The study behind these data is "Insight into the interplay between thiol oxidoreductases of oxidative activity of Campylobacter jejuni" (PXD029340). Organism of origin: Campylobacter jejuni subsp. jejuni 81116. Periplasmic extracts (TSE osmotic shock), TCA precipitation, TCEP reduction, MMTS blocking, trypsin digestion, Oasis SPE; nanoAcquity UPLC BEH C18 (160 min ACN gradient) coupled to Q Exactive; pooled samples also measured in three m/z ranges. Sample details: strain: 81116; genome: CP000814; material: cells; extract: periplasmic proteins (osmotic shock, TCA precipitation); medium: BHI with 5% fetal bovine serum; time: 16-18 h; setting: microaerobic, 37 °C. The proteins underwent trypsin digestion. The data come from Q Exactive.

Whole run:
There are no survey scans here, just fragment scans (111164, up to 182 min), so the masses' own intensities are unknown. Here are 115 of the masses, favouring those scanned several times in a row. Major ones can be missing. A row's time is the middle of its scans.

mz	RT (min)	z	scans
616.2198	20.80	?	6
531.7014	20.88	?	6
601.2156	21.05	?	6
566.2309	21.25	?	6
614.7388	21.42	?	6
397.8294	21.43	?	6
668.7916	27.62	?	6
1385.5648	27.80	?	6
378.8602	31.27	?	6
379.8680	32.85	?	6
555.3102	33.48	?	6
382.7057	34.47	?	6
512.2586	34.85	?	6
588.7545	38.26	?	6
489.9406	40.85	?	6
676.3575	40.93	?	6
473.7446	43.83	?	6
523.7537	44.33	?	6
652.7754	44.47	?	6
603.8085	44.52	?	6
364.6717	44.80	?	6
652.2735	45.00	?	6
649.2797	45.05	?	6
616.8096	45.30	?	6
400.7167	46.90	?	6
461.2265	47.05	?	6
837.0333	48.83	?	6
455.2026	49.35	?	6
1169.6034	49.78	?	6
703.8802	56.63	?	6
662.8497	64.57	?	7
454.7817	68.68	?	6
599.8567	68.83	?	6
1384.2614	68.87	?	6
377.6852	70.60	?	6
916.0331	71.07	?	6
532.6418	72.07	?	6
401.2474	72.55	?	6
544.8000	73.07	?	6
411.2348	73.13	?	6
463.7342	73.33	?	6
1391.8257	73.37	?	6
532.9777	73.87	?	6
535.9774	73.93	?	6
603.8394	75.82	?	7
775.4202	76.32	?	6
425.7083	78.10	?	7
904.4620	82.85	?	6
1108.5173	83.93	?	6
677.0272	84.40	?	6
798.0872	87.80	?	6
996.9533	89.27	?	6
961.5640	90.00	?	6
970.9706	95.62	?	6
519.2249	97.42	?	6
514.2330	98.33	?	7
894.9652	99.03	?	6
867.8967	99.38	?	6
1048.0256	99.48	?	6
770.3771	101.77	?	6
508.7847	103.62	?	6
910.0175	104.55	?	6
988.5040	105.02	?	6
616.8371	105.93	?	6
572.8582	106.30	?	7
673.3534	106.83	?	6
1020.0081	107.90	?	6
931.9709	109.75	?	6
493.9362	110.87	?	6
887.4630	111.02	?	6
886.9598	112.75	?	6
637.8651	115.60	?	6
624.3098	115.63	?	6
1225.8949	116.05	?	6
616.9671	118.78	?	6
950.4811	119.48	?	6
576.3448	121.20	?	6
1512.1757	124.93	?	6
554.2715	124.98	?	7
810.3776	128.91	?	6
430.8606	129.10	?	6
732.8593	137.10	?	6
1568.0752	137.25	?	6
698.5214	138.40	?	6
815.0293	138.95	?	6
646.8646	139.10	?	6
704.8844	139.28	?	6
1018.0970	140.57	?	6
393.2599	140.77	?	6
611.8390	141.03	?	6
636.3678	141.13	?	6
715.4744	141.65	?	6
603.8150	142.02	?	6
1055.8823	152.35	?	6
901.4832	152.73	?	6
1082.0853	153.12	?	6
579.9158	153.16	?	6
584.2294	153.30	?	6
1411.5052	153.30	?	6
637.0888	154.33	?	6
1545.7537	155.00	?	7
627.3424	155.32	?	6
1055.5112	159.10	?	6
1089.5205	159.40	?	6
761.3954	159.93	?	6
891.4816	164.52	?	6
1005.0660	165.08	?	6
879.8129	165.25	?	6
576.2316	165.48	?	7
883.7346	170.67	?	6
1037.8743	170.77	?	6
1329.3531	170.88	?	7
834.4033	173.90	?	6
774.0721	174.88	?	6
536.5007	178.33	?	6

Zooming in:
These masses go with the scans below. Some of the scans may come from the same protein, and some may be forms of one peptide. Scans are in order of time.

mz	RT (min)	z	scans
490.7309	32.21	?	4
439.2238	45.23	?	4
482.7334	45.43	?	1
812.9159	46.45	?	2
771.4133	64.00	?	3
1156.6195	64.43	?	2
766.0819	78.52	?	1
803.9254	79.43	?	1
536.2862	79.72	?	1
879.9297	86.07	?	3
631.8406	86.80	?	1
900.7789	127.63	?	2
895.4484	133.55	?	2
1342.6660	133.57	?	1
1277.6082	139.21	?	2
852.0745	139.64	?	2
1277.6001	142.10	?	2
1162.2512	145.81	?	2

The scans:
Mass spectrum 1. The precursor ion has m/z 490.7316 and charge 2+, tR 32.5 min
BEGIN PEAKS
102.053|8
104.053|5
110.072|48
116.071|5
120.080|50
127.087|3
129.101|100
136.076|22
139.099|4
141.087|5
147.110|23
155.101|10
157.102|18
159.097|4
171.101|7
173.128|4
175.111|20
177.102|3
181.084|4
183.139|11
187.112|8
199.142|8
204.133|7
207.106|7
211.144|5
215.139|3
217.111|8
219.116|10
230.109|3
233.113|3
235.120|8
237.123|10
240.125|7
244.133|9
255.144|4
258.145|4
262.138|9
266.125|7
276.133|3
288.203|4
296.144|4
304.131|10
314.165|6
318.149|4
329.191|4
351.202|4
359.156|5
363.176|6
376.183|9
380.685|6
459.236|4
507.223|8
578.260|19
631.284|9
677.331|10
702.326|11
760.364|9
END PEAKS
Fragment annotation: y2+ 262.138 | y3+ 376.183 | y4+ 507.223 | y5+ 578.260 | y6+ 677.331 | b3+ 304.131 | y2-H2O+ 244.133 | y3-NH3+ 359.156 | y7-CH4SO+ 760.364 | a2+ 129.101 | a3+ 276.133 | M(+15.99)VA internal 318.149 | Imm-M 104.053
Candidate peptides:
1) GVM(+15.99)VAMNDK | 0.99

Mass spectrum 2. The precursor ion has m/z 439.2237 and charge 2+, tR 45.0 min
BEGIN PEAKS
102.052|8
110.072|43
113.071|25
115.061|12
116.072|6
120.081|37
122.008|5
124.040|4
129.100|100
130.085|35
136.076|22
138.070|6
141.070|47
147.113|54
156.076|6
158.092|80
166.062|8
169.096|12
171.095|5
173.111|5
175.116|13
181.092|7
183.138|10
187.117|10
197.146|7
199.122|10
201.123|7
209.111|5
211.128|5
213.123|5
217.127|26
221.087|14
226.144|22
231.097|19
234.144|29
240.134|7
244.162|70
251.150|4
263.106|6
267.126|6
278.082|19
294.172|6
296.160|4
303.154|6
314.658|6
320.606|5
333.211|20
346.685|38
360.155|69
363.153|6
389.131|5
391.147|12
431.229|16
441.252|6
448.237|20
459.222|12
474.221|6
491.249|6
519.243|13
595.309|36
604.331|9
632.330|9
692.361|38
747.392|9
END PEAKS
Fragment annotation: y1+ 147.113 | y2+ 234.144 | y3+ 333.211 | y4+ 448.237 | y5+ 595.309 | y6+ 692.361 | y6++ 346.685 | y1-NH3+ 130.085 | a2+ 158.092 | PFD internal 360.155 | PFDV internal 459.222 | Imm-F 120.081
Candidate peptides:
1) NAPFDVSK | 0.99

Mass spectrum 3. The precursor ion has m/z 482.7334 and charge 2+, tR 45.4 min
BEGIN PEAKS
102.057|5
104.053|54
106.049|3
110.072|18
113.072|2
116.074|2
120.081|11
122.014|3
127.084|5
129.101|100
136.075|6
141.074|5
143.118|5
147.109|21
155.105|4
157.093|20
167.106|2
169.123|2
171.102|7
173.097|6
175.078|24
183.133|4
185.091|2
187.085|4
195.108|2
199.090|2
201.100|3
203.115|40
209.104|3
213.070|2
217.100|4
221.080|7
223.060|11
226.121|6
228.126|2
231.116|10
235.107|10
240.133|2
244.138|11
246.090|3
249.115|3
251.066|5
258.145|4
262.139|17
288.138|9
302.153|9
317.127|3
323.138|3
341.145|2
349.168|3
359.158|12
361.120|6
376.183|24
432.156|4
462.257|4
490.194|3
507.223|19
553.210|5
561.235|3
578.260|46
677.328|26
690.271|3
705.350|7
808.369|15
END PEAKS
Compared with scan 1, the neutral mass is about 16.00 Da lighter. Recurring here: scan 1's y2+, y3+, y4+, y5+ and y6+. Shifted by that mass: that scan's b3+ to 288.138.
Fragment annotation: y2+ 262.139 | y3+ 376.183 | y4+ 507.223 | y5+ 578.260 | y6+ 677.328 | y7+ 808.369 | b3+ 288.138 | y3-NH3+ 359.158 | y4-NH3+ 490.194 | y5-NH3+ 561.235 | a2+ 129.101 | VM internal 231.116 | MN internal 246.090 | MVA internal 302.153 | AMN internal 317.127 | MND internal 361.120 | AMND internal 432.156 | Imm-M 104.053
Candidate peptides:
1) GVMVAMNDK | 0.99

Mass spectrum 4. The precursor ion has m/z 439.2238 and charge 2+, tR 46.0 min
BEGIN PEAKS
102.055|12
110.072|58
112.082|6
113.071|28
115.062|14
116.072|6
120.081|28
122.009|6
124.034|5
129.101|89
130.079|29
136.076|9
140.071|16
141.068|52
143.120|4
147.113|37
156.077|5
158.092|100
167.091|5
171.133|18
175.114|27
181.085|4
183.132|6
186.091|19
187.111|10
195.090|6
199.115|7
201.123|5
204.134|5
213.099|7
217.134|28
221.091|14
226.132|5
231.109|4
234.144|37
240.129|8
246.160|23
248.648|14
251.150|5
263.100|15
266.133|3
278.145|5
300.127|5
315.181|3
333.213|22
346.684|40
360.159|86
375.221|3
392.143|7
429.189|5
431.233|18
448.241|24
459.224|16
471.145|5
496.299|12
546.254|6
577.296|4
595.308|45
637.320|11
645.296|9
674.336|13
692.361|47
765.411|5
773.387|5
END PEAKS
The same precursor as scan 2. Shared peaks include scan 2's y1+, y2+, y3+, y4+, y5+, y6+ and y6++.
Fragment annotation: y1+ 147.113 | y2+ 234.144 | y3+ 333.213 | y4+ 448.241 | y5+ 595.308 | y6+ 692.361 | y6++ 346.684 | y1-H2O+ 129.101 | y5-H2O+ 577.296 | a2+ 158.092 | PFDV internal 459.224 | PFDVS internal 546.254 | Imm-F 120.081
Candidate peptides:
1) NAPFDVSK | 0.99

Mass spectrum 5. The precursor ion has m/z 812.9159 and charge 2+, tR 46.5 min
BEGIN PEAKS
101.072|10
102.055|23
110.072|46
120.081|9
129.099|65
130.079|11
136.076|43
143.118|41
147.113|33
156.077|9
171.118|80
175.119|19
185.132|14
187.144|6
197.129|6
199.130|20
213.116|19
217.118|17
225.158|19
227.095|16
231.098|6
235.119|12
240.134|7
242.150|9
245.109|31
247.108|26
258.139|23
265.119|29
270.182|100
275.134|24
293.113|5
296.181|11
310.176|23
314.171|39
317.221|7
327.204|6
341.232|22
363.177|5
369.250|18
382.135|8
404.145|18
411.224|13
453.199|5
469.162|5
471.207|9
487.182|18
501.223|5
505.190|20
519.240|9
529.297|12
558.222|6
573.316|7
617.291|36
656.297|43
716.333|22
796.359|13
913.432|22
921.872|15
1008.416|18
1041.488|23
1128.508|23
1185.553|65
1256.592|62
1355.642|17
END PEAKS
Fragment annotation: y1+ 147.113 | y4+ 519.240 | y5+ 656.297 | y8+ 913.432 | y10+ 1041.488 | y11+ 1128.508 | y12+ 1185.553 | y13+ 1256.592 | y14+ 1355.642 | b3+ 270.182 | b4+ 369.250 | y4-H2O+ 501.223 | a2+ 143.118 | VVAG internal 327.204 | HED internal 382.135 | Imm-Q 101.072 | Imm-E 102.055 | Imm-H 110.072
Candidate peptides:
1) GIVVAGSGAGSIHEDQK | 0.98

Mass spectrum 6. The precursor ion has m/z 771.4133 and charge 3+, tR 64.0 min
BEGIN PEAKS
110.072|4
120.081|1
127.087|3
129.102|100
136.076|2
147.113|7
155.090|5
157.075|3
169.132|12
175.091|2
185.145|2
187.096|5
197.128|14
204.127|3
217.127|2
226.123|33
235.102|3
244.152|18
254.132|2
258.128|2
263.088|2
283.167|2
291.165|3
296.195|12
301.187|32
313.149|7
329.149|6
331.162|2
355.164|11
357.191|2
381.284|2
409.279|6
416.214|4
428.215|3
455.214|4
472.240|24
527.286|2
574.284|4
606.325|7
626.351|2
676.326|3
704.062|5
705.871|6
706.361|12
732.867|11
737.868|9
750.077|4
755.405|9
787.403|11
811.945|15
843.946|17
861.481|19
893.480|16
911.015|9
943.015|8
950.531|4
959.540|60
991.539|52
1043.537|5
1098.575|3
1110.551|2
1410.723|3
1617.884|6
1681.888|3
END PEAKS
Fragment annotation: y1+ 147.113 | y3+ 301.187 | y4+ 416.214 | y6+ 574.284 | y11+ 1043.537 | y15++ 737.868 | y16++ 787.403 | y17++ 843.946 | y18++ 893.480 | y19++ 943.015 | y20++ 991.539 | y21+++ 704.062 | b3+ 331.162 | b4+ 428.215 | b5+ 527.286 | b6+ 626.351 | y1-H2O+ 129.102 | y15-CH4SO++ 705.871 | y16-CH4SO++ 755.405 | y17-CH4SO++ 811.945 | y18-CH4SO++ 861.481 | y19-CH4SO++ 911.015 | y20-CH4SO++ 959.540 | b3-H2O+ 313.149 | parent-CH4SO+++ 750.077 | PVV internal 296.195 | PVVL internal 409.279
Candidate peptides:
1) SDKPVVLVGAM(+15.99)RPSTAISADGPK | 0.99

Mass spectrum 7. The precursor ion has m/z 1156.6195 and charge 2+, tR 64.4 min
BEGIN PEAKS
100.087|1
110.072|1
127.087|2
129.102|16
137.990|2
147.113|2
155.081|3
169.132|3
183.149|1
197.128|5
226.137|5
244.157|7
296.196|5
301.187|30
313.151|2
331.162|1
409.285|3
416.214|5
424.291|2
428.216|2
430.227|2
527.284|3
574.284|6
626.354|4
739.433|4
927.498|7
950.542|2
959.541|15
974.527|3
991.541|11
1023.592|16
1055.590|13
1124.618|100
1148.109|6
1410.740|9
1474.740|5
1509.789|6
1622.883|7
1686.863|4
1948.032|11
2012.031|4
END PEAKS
Same neutral mass as scan 6, in a different charge state and at about the same time. The peaks in common include scan 6's b4+, b5+, b6+, y1+, y3+, y4+, y6+ and y20++.
Fragment annotation: y1+ 147.113 | y3+ 301.187 | y4+ 416.214 | y6+ 574.284 | y15+ 1474.740 | y17+ 1686.863 | y20++ 991.541 | y21++ 1055.590 | b3+ 331.162 | b4+ 428.216 | b5+ 527.284 | b6+ 626.354 | b7+ 739.433 | b20+ 2012.031 | y1-H2O+ 129.102 | y15-CH4SO+ 1410.740 | y17-CH4SO+ 1622.883 | y20-CH4SO++ 959.541 | y21-CH4SO++ 1023.592 | b3-H2O+ 313.151 | parent-CH4SO++ 1124.618 | parent-NH3++ 1148.109 | PVV internal 296.196 | PVVL internal 409.285 | KPVV internal 424.291
Candidate peptides:
1) SDKPVVLVGAM(+15.99)RPSTAISADGPK | 0.99

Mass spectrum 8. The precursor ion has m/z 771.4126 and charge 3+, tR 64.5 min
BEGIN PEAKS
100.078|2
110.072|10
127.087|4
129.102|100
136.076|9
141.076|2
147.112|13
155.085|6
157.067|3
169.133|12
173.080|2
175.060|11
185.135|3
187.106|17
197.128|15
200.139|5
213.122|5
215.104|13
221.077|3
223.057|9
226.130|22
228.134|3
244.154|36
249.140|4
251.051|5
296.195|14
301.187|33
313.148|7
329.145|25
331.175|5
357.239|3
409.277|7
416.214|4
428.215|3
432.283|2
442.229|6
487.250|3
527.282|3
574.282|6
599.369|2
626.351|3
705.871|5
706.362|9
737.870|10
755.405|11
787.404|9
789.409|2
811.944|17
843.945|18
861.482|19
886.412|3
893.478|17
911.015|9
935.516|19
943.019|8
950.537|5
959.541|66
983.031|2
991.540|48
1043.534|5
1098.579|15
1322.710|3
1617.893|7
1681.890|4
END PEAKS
Same precursor as scan 6. Recurring here: that scan's y6+, y11+, y15++, y16++, y17++, y18++, y19++ and y20++.
Fragment annotation: y1+ 147.112 | y3+ 301.187 | y4+ 416.214 | y5+ 487.250 | y6+ 574.282 | y11+ 1043.534 | y15++ 737.870 | y16++ 787.404 | y17++ 843.945 | y18++ 893.478 | y19++ 943.019 | y20++ 991.540 | b4+ 428.215 | b5+ 527.282 | b6+ 626.351 | y1-H2O+ 129.102 | y15-CH4SO++ 705.871 | y16-CH4SO++ 755.405 | y17-CH4SO++ 811.944 | y18-CH4SO++ 861.482 | y19-CH4SO++ 911.015 | y20-CH4SO++ 959.541 | y20-NH3++ 983.031 | b3-H2O+ 313.148 | VGA internal 228.134 | PVV internal 296.195 | PVVL internal 409.277
Candidate peptides:
1) SDKPVVLVGAM(+15.99)RPSTAISADGPK | 0.99

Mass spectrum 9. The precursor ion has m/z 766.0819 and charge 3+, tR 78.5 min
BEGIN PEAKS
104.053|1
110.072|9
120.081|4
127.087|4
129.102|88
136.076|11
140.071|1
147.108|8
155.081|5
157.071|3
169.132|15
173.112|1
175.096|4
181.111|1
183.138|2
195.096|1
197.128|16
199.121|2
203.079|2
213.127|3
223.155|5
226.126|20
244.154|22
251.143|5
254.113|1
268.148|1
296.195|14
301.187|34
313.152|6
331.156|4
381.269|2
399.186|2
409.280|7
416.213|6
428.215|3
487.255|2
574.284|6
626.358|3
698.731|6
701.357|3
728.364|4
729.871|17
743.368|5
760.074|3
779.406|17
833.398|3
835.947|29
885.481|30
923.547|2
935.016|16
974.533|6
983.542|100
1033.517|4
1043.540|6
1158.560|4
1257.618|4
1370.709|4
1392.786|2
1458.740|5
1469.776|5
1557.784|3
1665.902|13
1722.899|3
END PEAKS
Relative to scan 8, the neutral mass is about 15.99 Da lighter. The peaks in common include that scan's b4+, b6+, y3+, y4+, y5+, y6+ and y11+. Moved by the same mass, divided by the ion's charge: scan 8's y15++ to 729.871, y16++ to 779.406, y17++ to 835.947, y18++ to 885.481, y19++ to 935.016.
Fragment annotation: y3+ 301.187 | y4+ 416.213 | y5+ 487.255 | y6+ 574.284 | y11+ 1043.540 | y14++ 701.357 | y15+ 1458.740 | y15++ 729.871 | y16+ 1557.784 | y16++ 779.406 | y17++ 835.947 | y18++ 885.481 | y19++ 935.016 | y20++ 983.542 | y21+++ 698.731 | b3+ 331.156 | b4+ 428.215 | b6+ 626.358 | y1-H2O+ 129.102 | y4-NH3+ 399.186 | y20-H2O++ 974.533 | b3-H2O+ 313.152 | parent-H2O+++ 760.074 | GP-CO internal 127.087 | GP internal 155.081 | PV-CO internal 169.132 | PV internal 197.128 | PVV internal 296.195 | PVVL internal 409.280 | Imm-M 104.053
Candidate peptides:
1) SDKPVVLVGAMRPSTAISADGPK | 0.99

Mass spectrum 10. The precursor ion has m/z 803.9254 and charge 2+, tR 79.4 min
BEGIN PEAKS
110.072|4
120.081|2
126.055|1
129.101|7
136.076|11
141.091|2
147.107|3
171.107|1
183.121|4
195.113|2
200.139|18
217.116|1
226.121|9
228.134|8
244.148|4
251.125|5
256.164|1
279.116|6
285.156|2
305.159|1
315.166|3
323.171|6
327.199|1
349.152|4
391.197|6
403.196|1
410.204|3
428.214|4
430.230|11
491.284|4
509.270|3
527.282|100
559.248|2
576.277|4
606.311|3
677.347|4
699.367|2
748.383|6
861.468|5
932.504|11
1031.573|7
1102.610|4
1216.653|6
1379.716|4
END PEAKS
Fragment annotation: y4+ 491.284 | y5+ 606.311 | y6+ 677.347 | y7+ 748.383 | y8+ 861.468 | y9+ 932.504 | y10+ 1031.573 | y11+ 1102.610 | y12+ 1216.653 | y13+ 1379.716 | b2+ 228.134 | b3+ 391.197 | b5+ 576.277 | y1-H2O+ 129.101 | y2-NH3+ 217.116 | b5-NH3+ 559.248 | a2+ 200.139 | ALA internal 256.164 | NAV internal 285.156 | ADK internal 315.166 | YNA internal 349.152 | Imm-Y 136.076
Candidate peptides:
1) NLYNAVALAADKESK | 0.99

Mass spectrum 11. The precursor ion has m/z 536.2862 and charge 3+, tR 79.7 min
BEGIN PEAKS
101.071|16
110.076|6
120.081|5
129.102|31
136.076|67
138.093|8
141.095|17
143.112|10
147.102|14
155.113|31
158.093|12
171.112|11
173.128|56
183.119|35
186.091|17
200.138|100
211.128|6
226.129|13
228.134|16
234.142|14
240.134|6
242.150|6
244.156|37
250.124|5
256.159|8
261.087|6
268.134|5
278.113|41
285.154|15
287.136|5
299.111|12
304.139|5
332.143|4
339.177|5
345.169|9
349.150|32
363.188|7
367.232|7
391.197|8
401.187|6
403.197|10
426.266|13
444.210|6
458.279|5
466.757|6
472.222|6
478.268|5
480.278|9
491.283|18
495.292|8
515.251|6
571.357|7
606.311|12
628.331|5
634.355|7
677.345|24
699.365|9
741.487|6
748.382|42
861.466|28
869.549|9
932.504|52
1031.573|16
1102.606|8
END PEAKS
Same neutral mass as scan 10, in a different charge state and at about the same time. Shared peaks include that scan's y4+, y5+, y6+, y7+, y8+, y9+, y10+ and y11+.
Fragment annotation: y2+ 234.142 | y3+ 363.188 | y4+ 491.283 | y5+ 606.311 | y6+ 677.345 | y6++ 339.177 | y7+ 748.382 | y8+ 861.466 | y9+ 932.504 | y9++ 466.757 | y10+ 1031.573 | y11+ 1102.606 | b2+ 228.134 | b3+ 391.197 | y1-H2O+ 129.102 | a2+ 200.138 | AV internal 171.112 | AVA internal 242.150 | YN internal 278.113 | NAV internal 285.154 | YNA internal 349.150 | ADKE internal 444.210 | Imm-Y 136.076
Candidate peptides:
1) NLYNAVALAADKESK | 0.99

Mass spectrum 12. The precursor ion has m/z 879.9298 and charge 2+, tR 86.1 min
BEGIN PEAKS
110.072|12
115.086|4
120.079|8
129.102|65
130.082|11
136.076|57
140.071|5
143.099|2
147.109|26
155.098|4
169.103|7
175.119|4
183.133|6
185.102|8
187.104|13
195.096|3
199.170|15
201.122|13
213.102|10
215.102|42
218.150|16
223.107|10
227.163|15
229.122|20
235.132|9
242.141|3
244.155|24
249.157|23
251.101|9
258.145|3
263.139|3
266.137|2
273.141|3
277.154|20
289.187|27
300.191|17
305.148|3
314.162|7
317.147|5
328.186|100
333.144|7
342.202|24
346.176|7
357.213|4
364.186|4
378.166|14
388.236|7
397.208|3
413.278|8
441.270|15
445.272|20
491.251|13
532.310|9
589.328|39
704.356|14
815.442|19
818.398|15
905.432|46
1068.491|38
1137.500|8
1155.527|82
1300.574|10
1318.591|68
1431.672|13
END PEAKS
Fragment annotation: y2+ 218.150 | y3+ 289.187 | y5+ 445.272 | y6+ 532.310 | y7+ 589.328 | y8+ 704.356 | y9+ 818.398 | y10+ 905.432 | y11+ 1068.491 | y12+ 1155.527 | y13+ 1318.591 | y14+ 1431.672 | b2+ 215.102 | b3+ 328.186 | b4+ 441.270 | y1-H2O+ 129.102 | y2-NH3+ 201.122 | y13-H2O+ 1300.574 | a3+ 300.191 | a4+ 413.278 | YS-CO internal 223.107 | YS internal 251.101 | LY internal 277.154 | DIL internal 342.202 | LYS-H2O internal 346.176 | LYS internal 364.186 | Imm-Y 136.076
Candidate peptides:
1) VDILYSYSNDGSGVAAK | 0.99

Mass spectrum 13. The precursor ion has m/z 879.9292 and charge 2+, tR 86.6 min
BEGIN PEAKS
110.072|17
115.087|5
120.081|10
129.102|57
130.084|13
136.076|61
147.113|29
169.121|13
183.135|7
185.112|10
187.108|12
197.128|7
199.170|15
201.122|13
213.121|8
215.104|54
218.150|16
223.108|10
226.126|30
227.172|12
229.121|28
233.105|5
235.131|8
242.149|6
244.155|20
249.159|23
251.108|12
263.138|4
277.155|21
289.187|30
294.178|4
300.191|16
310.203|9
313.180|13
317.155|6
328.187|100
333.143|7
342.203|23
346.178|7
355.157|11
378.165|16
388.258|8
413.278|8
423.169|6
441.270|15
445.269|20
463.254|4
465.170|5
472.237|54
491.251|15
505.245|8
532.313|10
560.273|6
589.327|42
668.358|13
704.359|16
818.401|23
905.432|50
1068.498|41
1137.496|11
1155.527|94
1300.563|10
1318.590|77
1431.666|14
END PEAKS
Same precursor as scan 12. The peaks in common include that scan's y7+, y8+, y9+, y10+, y11+, y12+, y13+ and y14+.
Fragment annotation: y1+ 147.113 | y2+ 218.150 | y3+ 289.187 | y4+ 388.258 | y6+ 532.313 | y7+ 589.327 | y8+ 704.359 | y9+ 818.401 | y10+ 905.432 | y11+ 1068.498 | y12+ 1155.527 | y13+ 1318.590 | y14+ 1431.666 | b2+ 215.104 | b3+ 328.187 | b4+ 441.270 | y1-H2O+ 129.102 | y1-NH3+ 130.084 | y2-NH3+ 201.122 | a2+ 187.108 | a3+ 300.191 | a4+ 413.278 | VAA internal 242.149 | LY-CO internal 249.159 | LY internal 277.155 | DIL internal 342.203 | Imm-Y 136.076
Candidate peptides:
1) VDILYSYSNDGSGVAAK | 0.99

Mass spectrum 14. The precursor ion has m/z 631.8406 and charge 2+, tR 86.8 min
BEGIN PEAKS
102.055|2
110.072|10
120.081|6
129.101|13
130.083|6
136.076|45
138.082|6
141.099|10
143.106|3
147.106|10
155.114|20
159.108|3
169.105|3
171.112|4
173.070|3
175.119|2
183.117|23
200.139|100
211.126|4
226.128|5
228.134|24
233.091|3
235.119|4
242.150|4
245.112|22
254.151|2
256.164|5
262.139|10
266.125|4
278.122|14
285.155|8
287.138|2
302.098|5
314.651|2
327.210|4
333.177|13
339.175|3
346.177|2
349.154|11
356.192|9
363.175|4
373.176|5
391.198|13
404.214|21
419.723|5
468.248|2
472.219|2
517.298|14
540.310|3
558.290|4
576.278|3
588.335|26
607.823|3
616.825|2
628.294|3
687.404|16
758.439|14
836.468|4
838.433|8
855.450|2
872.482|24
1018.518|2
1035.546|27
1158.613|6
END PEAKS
Against scan 10, this peptide measures about 344.17 Da lighter. Recurring here: scan 10's b2+, b3+ and b5+. Moved by the same mass: that scan's y5+ to 262.139 (y2+ here), y6+ to 333.177 (y3+ here), y7+ to 404.214 (y4+ here), y8+ to 517.298 (y5+ here), y9+ to 588.335 (y6+ here).
Fragment annotation: y2+ 262.139 | y3+ 333.177 | y4+ 404.214 | y5+ 517.298 | y6+ 588.335 | y7+ 687.404 | y8+ 758.439 | y9+ 872.482 | y10+ 1035.546 | b2+ 228.134 | b3+ 391.198 | b5+ 576.278 | y1-H2O+ 129.101 | y2-NH3+ 245.112 | y9-NH3+ 855.450 | y10-NH3+ 1018.518 | a2+ 200.139 | AV internal 171.112 | AVA internal 242.150 | ALA internal 256.164 | NAV internal 285.155 | NAVA internal 356.192 | Imm-Y 136.076
Candidate peptides:
1) NLYNAVALAADK | 0.99

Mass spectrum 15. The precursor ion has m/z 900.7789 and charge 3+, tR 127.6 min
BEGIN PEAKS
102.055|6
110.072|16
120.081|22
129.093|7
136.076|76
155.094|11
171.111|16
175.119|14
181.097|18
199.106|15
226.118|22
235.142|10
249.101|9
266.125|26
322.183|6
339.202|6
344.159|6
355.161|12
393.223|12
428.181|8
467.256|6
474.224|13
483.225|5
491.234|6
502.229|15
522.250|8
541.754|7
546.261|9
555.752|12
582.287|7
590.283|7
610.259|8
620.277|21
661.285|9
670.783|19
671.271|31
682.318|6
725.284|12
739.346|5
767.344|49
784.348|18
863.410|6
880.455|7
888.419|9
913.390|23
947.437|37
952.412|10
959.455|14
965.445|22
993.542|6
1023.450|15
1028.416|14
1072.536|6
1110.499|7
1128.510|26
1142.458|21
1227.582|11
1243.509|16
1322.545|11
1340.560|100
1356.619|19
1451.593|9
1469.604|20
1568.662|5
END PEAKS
Fragment annotation: y1+ 175.119 | y5+ 610.259 | y6+ 725.284 | y8+ 952.412 | y9+ 1023.450 | b2+ 171.111 | y5-CH4SO+ 546.261 | y6-CH4SO+ 661.285 | y8-CH4SO+ 888.419 | y9-CH4SO+ 959.455 | y10-CH4SO+ 1072.536 | Imm-E 102.055
Candidate peptides:
1) AVPQIQDLANISGEQIANIDSSNM(+15.99)R | 0.90
Likely interfering peptide: HQPQEFPTYVEPTNDEIC(+45.99)EAFR, 3+, precursor 899.40. Ions: b2+ 266.125 | y3+ 393.223 | b4+ 491.234 | b5+ 620.277 | b6+ 767.344 | y6+ 784.348 | y7+ 913.390 | b8+ 965.445 | y8+ 1028.416 | b9+ 1128.510 | y9+ 1142.458 | b10+ 1227.582 | y10+ 1243.509 | y11+ 1340.560 | b11+ 1356.619 | y12+ 1469.604 | y13+ 1568.662

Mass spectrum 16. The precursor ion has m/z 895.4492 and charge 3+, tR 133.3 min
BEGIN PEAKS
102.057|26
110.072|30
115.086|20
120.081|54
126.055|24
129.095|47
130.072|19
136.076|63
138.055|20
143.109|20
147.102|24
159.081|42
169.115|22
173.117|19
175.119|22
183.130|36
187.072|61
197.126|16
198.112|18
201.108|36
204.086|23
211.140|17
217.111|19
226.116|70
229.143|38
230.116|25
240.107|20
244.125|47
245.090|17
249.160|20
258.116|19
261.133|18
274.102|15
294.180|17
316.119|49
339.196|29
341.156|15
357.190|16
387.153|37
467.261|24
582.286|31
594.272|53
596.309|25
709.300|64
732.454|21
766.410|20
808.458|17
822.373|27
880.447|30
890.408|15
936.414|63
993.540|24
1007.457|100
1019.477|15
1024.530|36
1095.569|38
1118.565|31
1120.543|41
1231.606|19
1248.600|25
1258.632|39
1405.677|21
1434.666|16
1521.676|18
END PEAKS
Against scan 15, the neutral mass is about 15.99 Da lighter. Shared peaks include scan 15's y1+. Moved by the same mass: that scan's y5+ to 594.272, y6+ to 709.300, y8+ to 936.414, y9+ to 1007.457.
Fragment annotation: y1+ 175.119 | y5+ 594.272 | y6+ 709.300 | y7+ 822.373 | y8+ 936.414 | y9+ 1007.457 | y10+ 1120.543 | y11+ 1248.600 | y13+ 1434.666 | y14+ 1521.676 | SGE internal 274.102 | PQIQ internal 467.261 | PQIQD internal 582.286
Candidate peptides:
1) AVPQIQDLANISGEQIANIDSSNMR | 0.90

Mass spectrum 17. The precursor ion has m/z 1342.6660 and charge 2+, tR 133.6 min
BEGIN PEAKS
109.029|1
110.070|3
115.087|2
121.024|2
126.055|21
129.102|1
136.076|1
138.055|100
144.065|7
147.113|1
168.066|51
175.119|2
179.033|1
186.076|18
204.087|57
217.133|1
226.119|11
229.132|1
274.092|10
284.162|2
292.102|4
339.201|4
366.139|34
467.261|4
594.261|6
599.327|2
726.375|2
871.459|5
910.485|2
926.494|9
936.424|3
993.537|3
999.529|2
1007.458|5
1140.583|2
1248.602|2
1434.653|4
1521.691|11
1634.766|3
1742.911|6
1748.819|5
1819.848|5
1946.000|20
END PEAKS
Same neutral mass as scan 16, in a different charge state and at about the same time. The peaks in common include scan 16's y1+, y5+, y8+, y9+, y11+, y13+ and y14+.
Fragment annotation: y1+ 175.119 | y5+ 594.261 | y8+ 936.424 | y9+ 1007.458 | y11+ 1248.602 | y13+ 1434.653 | y14+ 1521.691 | y15+ 1634.766 | y16+ 1748.819 | y17+ 1819.848
Candidate peptides:
1) AVPQIQDLANISGEQIANIDSSNMR | 0.90

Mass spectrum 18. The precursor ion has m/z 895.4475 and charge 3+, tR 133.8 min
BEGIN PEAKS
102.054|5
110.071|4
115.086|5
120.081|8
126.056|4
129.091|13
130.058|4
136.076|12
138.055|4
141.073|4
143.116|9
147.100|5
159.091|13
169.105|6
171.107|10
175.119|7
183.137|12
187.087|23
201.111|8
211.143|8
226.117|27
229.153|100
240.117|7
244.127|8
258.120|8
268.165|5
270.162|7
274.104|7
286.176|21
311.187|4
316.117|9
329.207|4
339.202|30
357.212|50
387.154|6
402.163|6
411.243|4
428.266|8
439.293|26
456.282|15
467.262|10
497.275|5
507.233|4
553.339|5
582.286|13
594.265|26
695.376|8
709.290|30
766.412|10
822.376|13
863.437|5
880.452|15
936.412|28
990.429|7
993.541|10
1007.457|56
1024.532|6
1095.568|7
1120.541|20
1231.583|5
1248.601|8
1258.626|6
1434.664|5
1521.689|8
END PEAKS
The same neutral mass as scan 17, at another charge and at about the same time. The peaks in common include that scan's y1+, y5+, y8+, y9+, y11+, y13+ and y14+.
Fragment annotation: y1+ 175.119 | y4+ 507.233 | y5+ 594.265 | y6+ 709.290 | y7+ 822.376 | y8+ 936.412 | y9+ 1007.457 | y10+ 1120.541 | y11+ 1248.601 | y13+ 1434.664 | y14+ 1521.689 | b3+ 268.165 | y9-NH3+ 990.429 | y11-NH3+ 1231.583 | a2+ 143.116 | SGE internal 274.104 | PQI internal 339.202 | SGEQ internal 402.163 | PQIQ internal 467.262 | PQIQD internal 582.286 | PQIQDL internal 695.376 | Imm-E 102.054
Candidate peptides:
1) AVPQIQDLANISGEQIANIDSSNMR | 0.99

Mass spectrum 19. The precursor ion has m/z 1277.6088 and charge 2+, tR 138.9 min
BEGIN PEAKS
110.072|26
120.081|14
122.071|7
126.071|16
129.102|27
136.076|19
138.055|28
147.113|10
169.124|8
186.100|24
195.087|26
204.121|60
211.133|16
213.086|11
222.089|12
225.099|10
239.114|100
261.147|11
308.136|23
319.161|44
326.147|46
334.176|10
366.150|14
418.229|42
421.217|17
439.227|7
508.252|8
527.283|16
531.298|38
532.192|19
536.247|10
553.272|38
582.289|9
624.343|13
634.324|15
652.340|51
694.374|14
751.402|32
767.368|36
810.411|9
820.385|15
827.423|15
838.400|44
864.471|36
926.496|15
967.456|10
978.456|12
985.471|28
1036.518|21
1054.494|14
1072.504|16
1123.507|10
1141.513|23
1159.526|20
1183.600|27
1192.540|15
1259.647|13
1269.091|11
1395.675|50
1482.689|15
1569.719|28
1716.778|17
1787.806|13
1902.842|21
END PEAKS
Fragment annotation: y1+ 147.113 | y3+ 319.161 | y4+ 418.229 | y6+ 694.374 | y7+ 751.402 | y8+ 864.471 | y10+ 1036.518 | y11+ 1183.600 | y13+ 1395.675 | y14+ 1482.689 | y15+ 1569.719 | y16+ 1716.778 | y18+ 1902.842 | b2+ 239.114 | b3+ 326.147 | b4+ 439.227 | b5+ 553.272 | b6+ 652.340 | b7+ 767.368 | b8+ 838.400 | b9+ 985.471 | b10+ 1072.504 | b11+ 1159.526 | y1-H2O+ 129.102 | b3-H2O+ 308.136 | b4-H2O+ 421.217 | b5-NH3+ 536.247 | b6-H2O+ 634.324 | b8-H2O+ 820.385 | b9-H2O+ 967.456 | b10-H2O+ 1054.494 | b11-H2O+ 1141.513 | a6+ 624.343 | a8+ 810.411 | parent-NH3++ 1269.091 | PD internal 213.086 | HS internal 225.099 | LGY internal 334.176 | Imm-H 110.072 | Imm-F 120.081 | Imm-Y 136.076
Candidate peptides:
1) THSLNVDAFSSPDFGDLGYIVDGK | 0.99

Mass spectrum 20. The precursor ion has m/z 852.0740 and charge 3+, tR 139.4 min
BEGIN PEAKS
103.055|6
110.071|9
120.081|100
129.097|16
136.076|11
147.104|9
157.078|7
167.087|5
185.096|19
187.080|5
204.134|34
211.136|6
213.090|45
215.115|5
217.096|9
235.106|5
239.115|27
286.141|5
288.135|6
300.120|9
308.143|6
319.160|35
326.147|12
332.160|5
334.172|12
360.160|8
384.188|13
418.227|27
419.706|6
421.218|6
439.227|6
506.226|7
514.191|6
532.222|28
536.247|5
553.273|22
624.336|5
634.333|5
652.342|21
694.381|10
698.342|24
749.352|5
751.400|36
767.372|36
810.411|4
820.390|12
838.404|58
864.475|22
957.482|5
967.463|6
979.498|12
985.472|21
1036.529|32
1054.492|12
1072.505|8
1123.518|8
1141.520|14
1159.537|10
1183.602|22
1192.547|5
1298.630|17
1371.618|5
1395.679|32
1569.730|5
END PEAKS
Same neutral mass as scan 19, at another charge and at about the same time. Recurring here: scan 19's y4+, y6+, y7+, y8+, y10+, y11+, y13+ and y15+.
Fragment annotation: y2+ 204.134 | y3+ 319.160 | y4+ 418.227 | y6+ 694.381 | y7+ 751.400 | y8+ 864.475 | y9+ 979.498 | y10+ 1036.529 | y11+ 1183.602 | y12+ 1298.630 | y13+ 1395.679 | y13++ 698.342 | y15+ 1569.730 | b2+ 239.115 | b3+ 326.147 | b4+ 439.227 | b5+ 553.273 | b6+ 652.342 | b7+ 767.372 | b7++ 384.188 | b8+ 838.404 | b8++ 419.706 | b9+ 985.472 | b10+ 1072.505 | b11+ 1159.537 | b13+ 1371.618 | b4-H2O+ 421.218 | b5-NH3+ 536.247 | b6-H2O+ 634.333 | b7-H2O+ 749.352 | b8-H2O+ 820.390 | b9-H2O+ 967.463 | b10-H2O+ 1054.492 | b11-H2O+ 1141.520 | a8+ 810.411 | a9+ 957.482 | FS-H2O internal 217.096 | FS internal 235.106 | VDA internal 286.141 | SPD internal 300.120 | Imm-H 110.071 | Imm-F 120.081 | Imm-Y 136.076
Candidate peptides:
1) THSLNVDAFSSPDFGDLGYIVDGK | 0.99

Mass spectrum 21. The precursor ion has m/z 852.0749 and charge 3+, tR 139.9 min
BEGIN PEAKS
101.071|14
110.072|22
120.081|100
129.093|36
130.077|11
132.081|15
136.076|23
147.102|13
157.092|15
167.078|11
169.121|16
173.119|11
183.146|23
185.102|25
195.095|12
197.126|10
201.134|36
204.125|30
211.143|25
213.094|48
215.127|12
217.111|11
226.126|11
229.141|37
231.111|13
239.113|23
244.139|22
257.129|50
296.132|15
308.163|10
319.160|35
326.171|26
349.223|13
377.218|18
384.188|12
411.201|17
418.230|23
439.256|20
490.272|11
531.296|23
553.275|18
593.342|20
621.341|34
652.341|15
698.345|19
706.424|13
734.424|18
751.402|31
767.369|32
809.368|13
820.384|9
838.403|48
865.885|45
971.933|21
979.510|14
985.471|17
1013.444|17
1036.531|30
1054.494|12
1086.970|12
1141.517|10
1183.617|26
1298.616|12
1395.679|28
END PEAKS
Same neutral mass as scan 19, at another charge. Recurring here: that scan's b7+, b8+, b9+, y3+, y4+, y7+, y10+ and y13+.
Fragment annotation: y3+ 319.160 | y4+ 418.230 | y7+ 751.402 | y9+ 979.510 | y10+ 1036.531 | y12+ 1298.616 | y13+ 1395.679 | y13++ 698.345 | b2+ 239.113 | b5+ 553.275 | b6+ 652.341 | b7+ 767.369 | b7++ 384.188 | b8+ 838.403 | b9+ 985.471 | b8-H2O+ 820.384 | b10-H2O+ 1054.494 | b11-H2O+ 1141.517 | Imm-H 110.072 | Imm-F 120.081 | Imm-Y 136.076
Candidate peptides:
1) THSLNVDAFSSPDFGDLGYIVDGK | 0.99

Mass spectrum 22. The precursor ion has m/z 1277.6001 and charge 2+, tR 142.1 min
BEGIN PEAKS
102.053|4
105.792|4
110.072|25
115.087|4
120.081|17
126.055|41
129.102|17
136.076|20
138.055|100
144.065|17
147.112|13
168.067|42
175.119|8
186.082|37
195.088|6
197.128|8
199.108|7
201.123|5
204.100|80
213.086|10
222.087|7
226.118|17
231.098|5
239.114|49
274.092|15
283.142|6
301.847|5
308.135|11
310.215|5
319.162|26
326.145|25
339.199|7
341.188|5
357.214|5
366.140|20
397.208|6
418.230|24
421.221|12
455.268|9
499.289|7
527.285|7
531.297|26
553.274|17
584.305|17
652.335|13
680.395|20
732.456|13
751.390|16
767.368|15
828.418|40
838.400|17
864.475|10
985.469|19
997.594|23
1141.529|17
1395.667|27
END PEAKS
Same neutral mass as scan 20, in a different charge state, but 3 min later. Shared peaks include that scan's b7+, b8+, b9+, y3+, y4+, y7+, y8+ and y13+.
Fragment annotation: y1+ 147.112 | y3+ 319.162 | y4+ 418.230 | y7+ 751.390 | y8+ 864.475 | y13+ 1395.667 | b2+ 239.114 | b3+ 326.145 | b5+ 553.274 | b6+ 652.335 | b7+ 767.368 | b8+ 838.400 | b9+ 985.469 | y1-H2O+ 129.102 | b3-H2O+ 308.135 | b4-H2O+ 421.221 | b11-H2O+ 1141.529 | Imm-H 110.072 | Imm-F 120.081 | Imm-Y 136.076
Candidate peptides:
1) THSLNVDAFSSPDFGDLGYIVDGK | 0.90

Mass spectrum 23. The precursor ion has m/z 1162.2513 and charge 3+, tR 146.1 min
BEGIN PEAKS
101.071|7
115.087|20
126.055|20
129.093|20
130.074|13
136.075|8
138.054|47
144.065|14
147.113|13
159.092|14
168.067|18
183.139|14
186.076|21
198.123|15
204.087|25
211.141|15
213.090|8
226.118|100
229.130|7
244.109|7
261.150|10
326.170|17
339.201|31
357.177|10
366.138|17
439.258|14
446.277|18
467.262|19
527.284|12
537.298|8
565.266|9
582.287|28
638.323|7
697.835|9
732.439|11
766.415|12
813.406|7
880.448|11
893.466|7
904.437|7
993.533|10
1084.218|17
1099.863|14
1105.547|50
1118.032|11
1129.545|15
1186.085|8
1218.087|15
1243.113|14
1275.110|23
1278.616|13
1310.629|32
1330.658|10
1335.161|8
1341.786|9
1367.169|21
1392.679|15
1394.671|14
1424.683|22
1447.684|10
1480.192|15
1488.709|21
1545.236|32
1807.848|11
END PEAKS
Fragment annotation: y1+ 147.113 | y3+ 446.277 | y11+ 1394.671 | y11++ 697.835 | y15+ 1807.848 | y15++ 904.437 | y19++ 1118.032 | y21++ 1218.087 | y22++ 1275.110 | y23++ 1310.629 | y24++ 1367.169 | y25++ 1424.683 | y26++ 1488.709 | y27++ 1545.236 | y29+++ 1105.547 | y11-CH4SO+ 1330.658 | y21-CH4SO++ 1186.085 | y22-CH4SO++ 1243.113 | y25-CH4SO++ 1392.679 | y26-NH3++ 1480.192 | PQI internal 339.201 | IQD internal 357.177 | PQIQD internal 582.287 | Imm-Q 101.071 | Imm-W 159.092
Candidate peptides:
1) AVPQIQDLANISGEQIANIDSSNM(+15.99)RDEIWLK | 0.90

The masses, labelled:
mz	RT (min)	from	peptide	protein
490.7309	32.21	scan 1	GVM(+15.99)VAMNDK	L-asparagine amidohydrolase (A0A5T0PYF6)
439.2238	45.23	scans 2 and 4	NAPFDVSK	L-asparagine amidohydrolase (A0A5T0PYF6)
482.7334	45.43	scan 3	GVMVAMNDK	L-asparagine amidohydrolase (A0A5T0PYF6)
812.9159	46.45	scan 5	GIVVAGSGAGSIHEDQK	L-asparagine amidohydrolase (A0A5T0PYF6)
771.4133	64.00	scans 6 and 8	SDKPVVLVGAM(+15.99)RPSTAISADGPK	L-asparagine amidohydrolase (A0A5T0PYF6)
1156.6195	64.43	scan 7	SDKPVVLVGAM(+15.99)RPSTAISADGPK	L-asparagine amidohydrolase (A0A5T0PYF6)
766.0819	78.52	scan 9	SDKPVVLVGAMRPSTAISADGPK	L-asparagine amidohydrolase (A0A5T0PYF6)
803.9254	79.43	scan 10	NLYNAVALAADKESK	L-asparagine amidohydrolase (A0A5T0PYF6)
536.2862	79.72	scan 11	NLYNAVALAADKESK	L-asparagine amidohydrolase (A0A5T0PYF6)
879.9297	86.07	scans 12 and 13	VDILYSYSNDGSGVAAK	L-asparagine amidohydrolase (A0A5T0PYF6)
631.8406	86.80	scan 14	NLYNAVALAADK	L-asparagine amidohydrolase (A0A5T0PYF6)
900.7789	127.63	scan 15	AVPQIQDLANISGEQIANIDSSNM(+15.99)R	L-asparagine amidohydrolase (A0A5T0PYF6)
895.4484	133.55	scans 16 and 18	AVPQIQDLANISGEQIANIDSSNMR	L-asparagine amidohydrolase (A0A5T0PYF6)
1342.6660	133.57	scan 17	AVPQIQDLANISGEQIANIDSSNMR	L-asparagine amidohydrolase (A0A5T0PYF6)
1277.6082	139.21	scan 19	THSLNVDAFSSPDFGDLGYIVDGK	L-asparagine amidohydrolase (A0A5T0PYF6)
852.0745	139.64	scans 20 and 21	THSLNVDAFSSPDFGDLGYIVDGK	L-asparagine amidohydrolase (A0A5T0PYF6)
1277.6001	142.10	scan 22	THSLNVDAFSSPDFGDLGYIVDGK	L-asparagine amidohydrolase (A0A5T0PYF6)
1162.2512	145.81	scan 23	AVPQIQDLANISGEQIANIDSSNM(+15.99)RDEIWLK	L-asparagine amidohydrolase (A0A5T0PYF6)

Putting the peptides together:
- Scans 1, 2, 3, 4, 5, 6, 7, 8, 9, 10, 11, 12, 13, 14, 15, 16, 17, 18, 19, 20, 21, 22 and 23: 10 peptides of L-asparagine amidohydrolase (BG735_04680, A0A5T0PYF6). These scans cover residues 60-90, 128-165, 168-176, 186-209, 223-230, 237-253 and 262-278 of its 348 residues.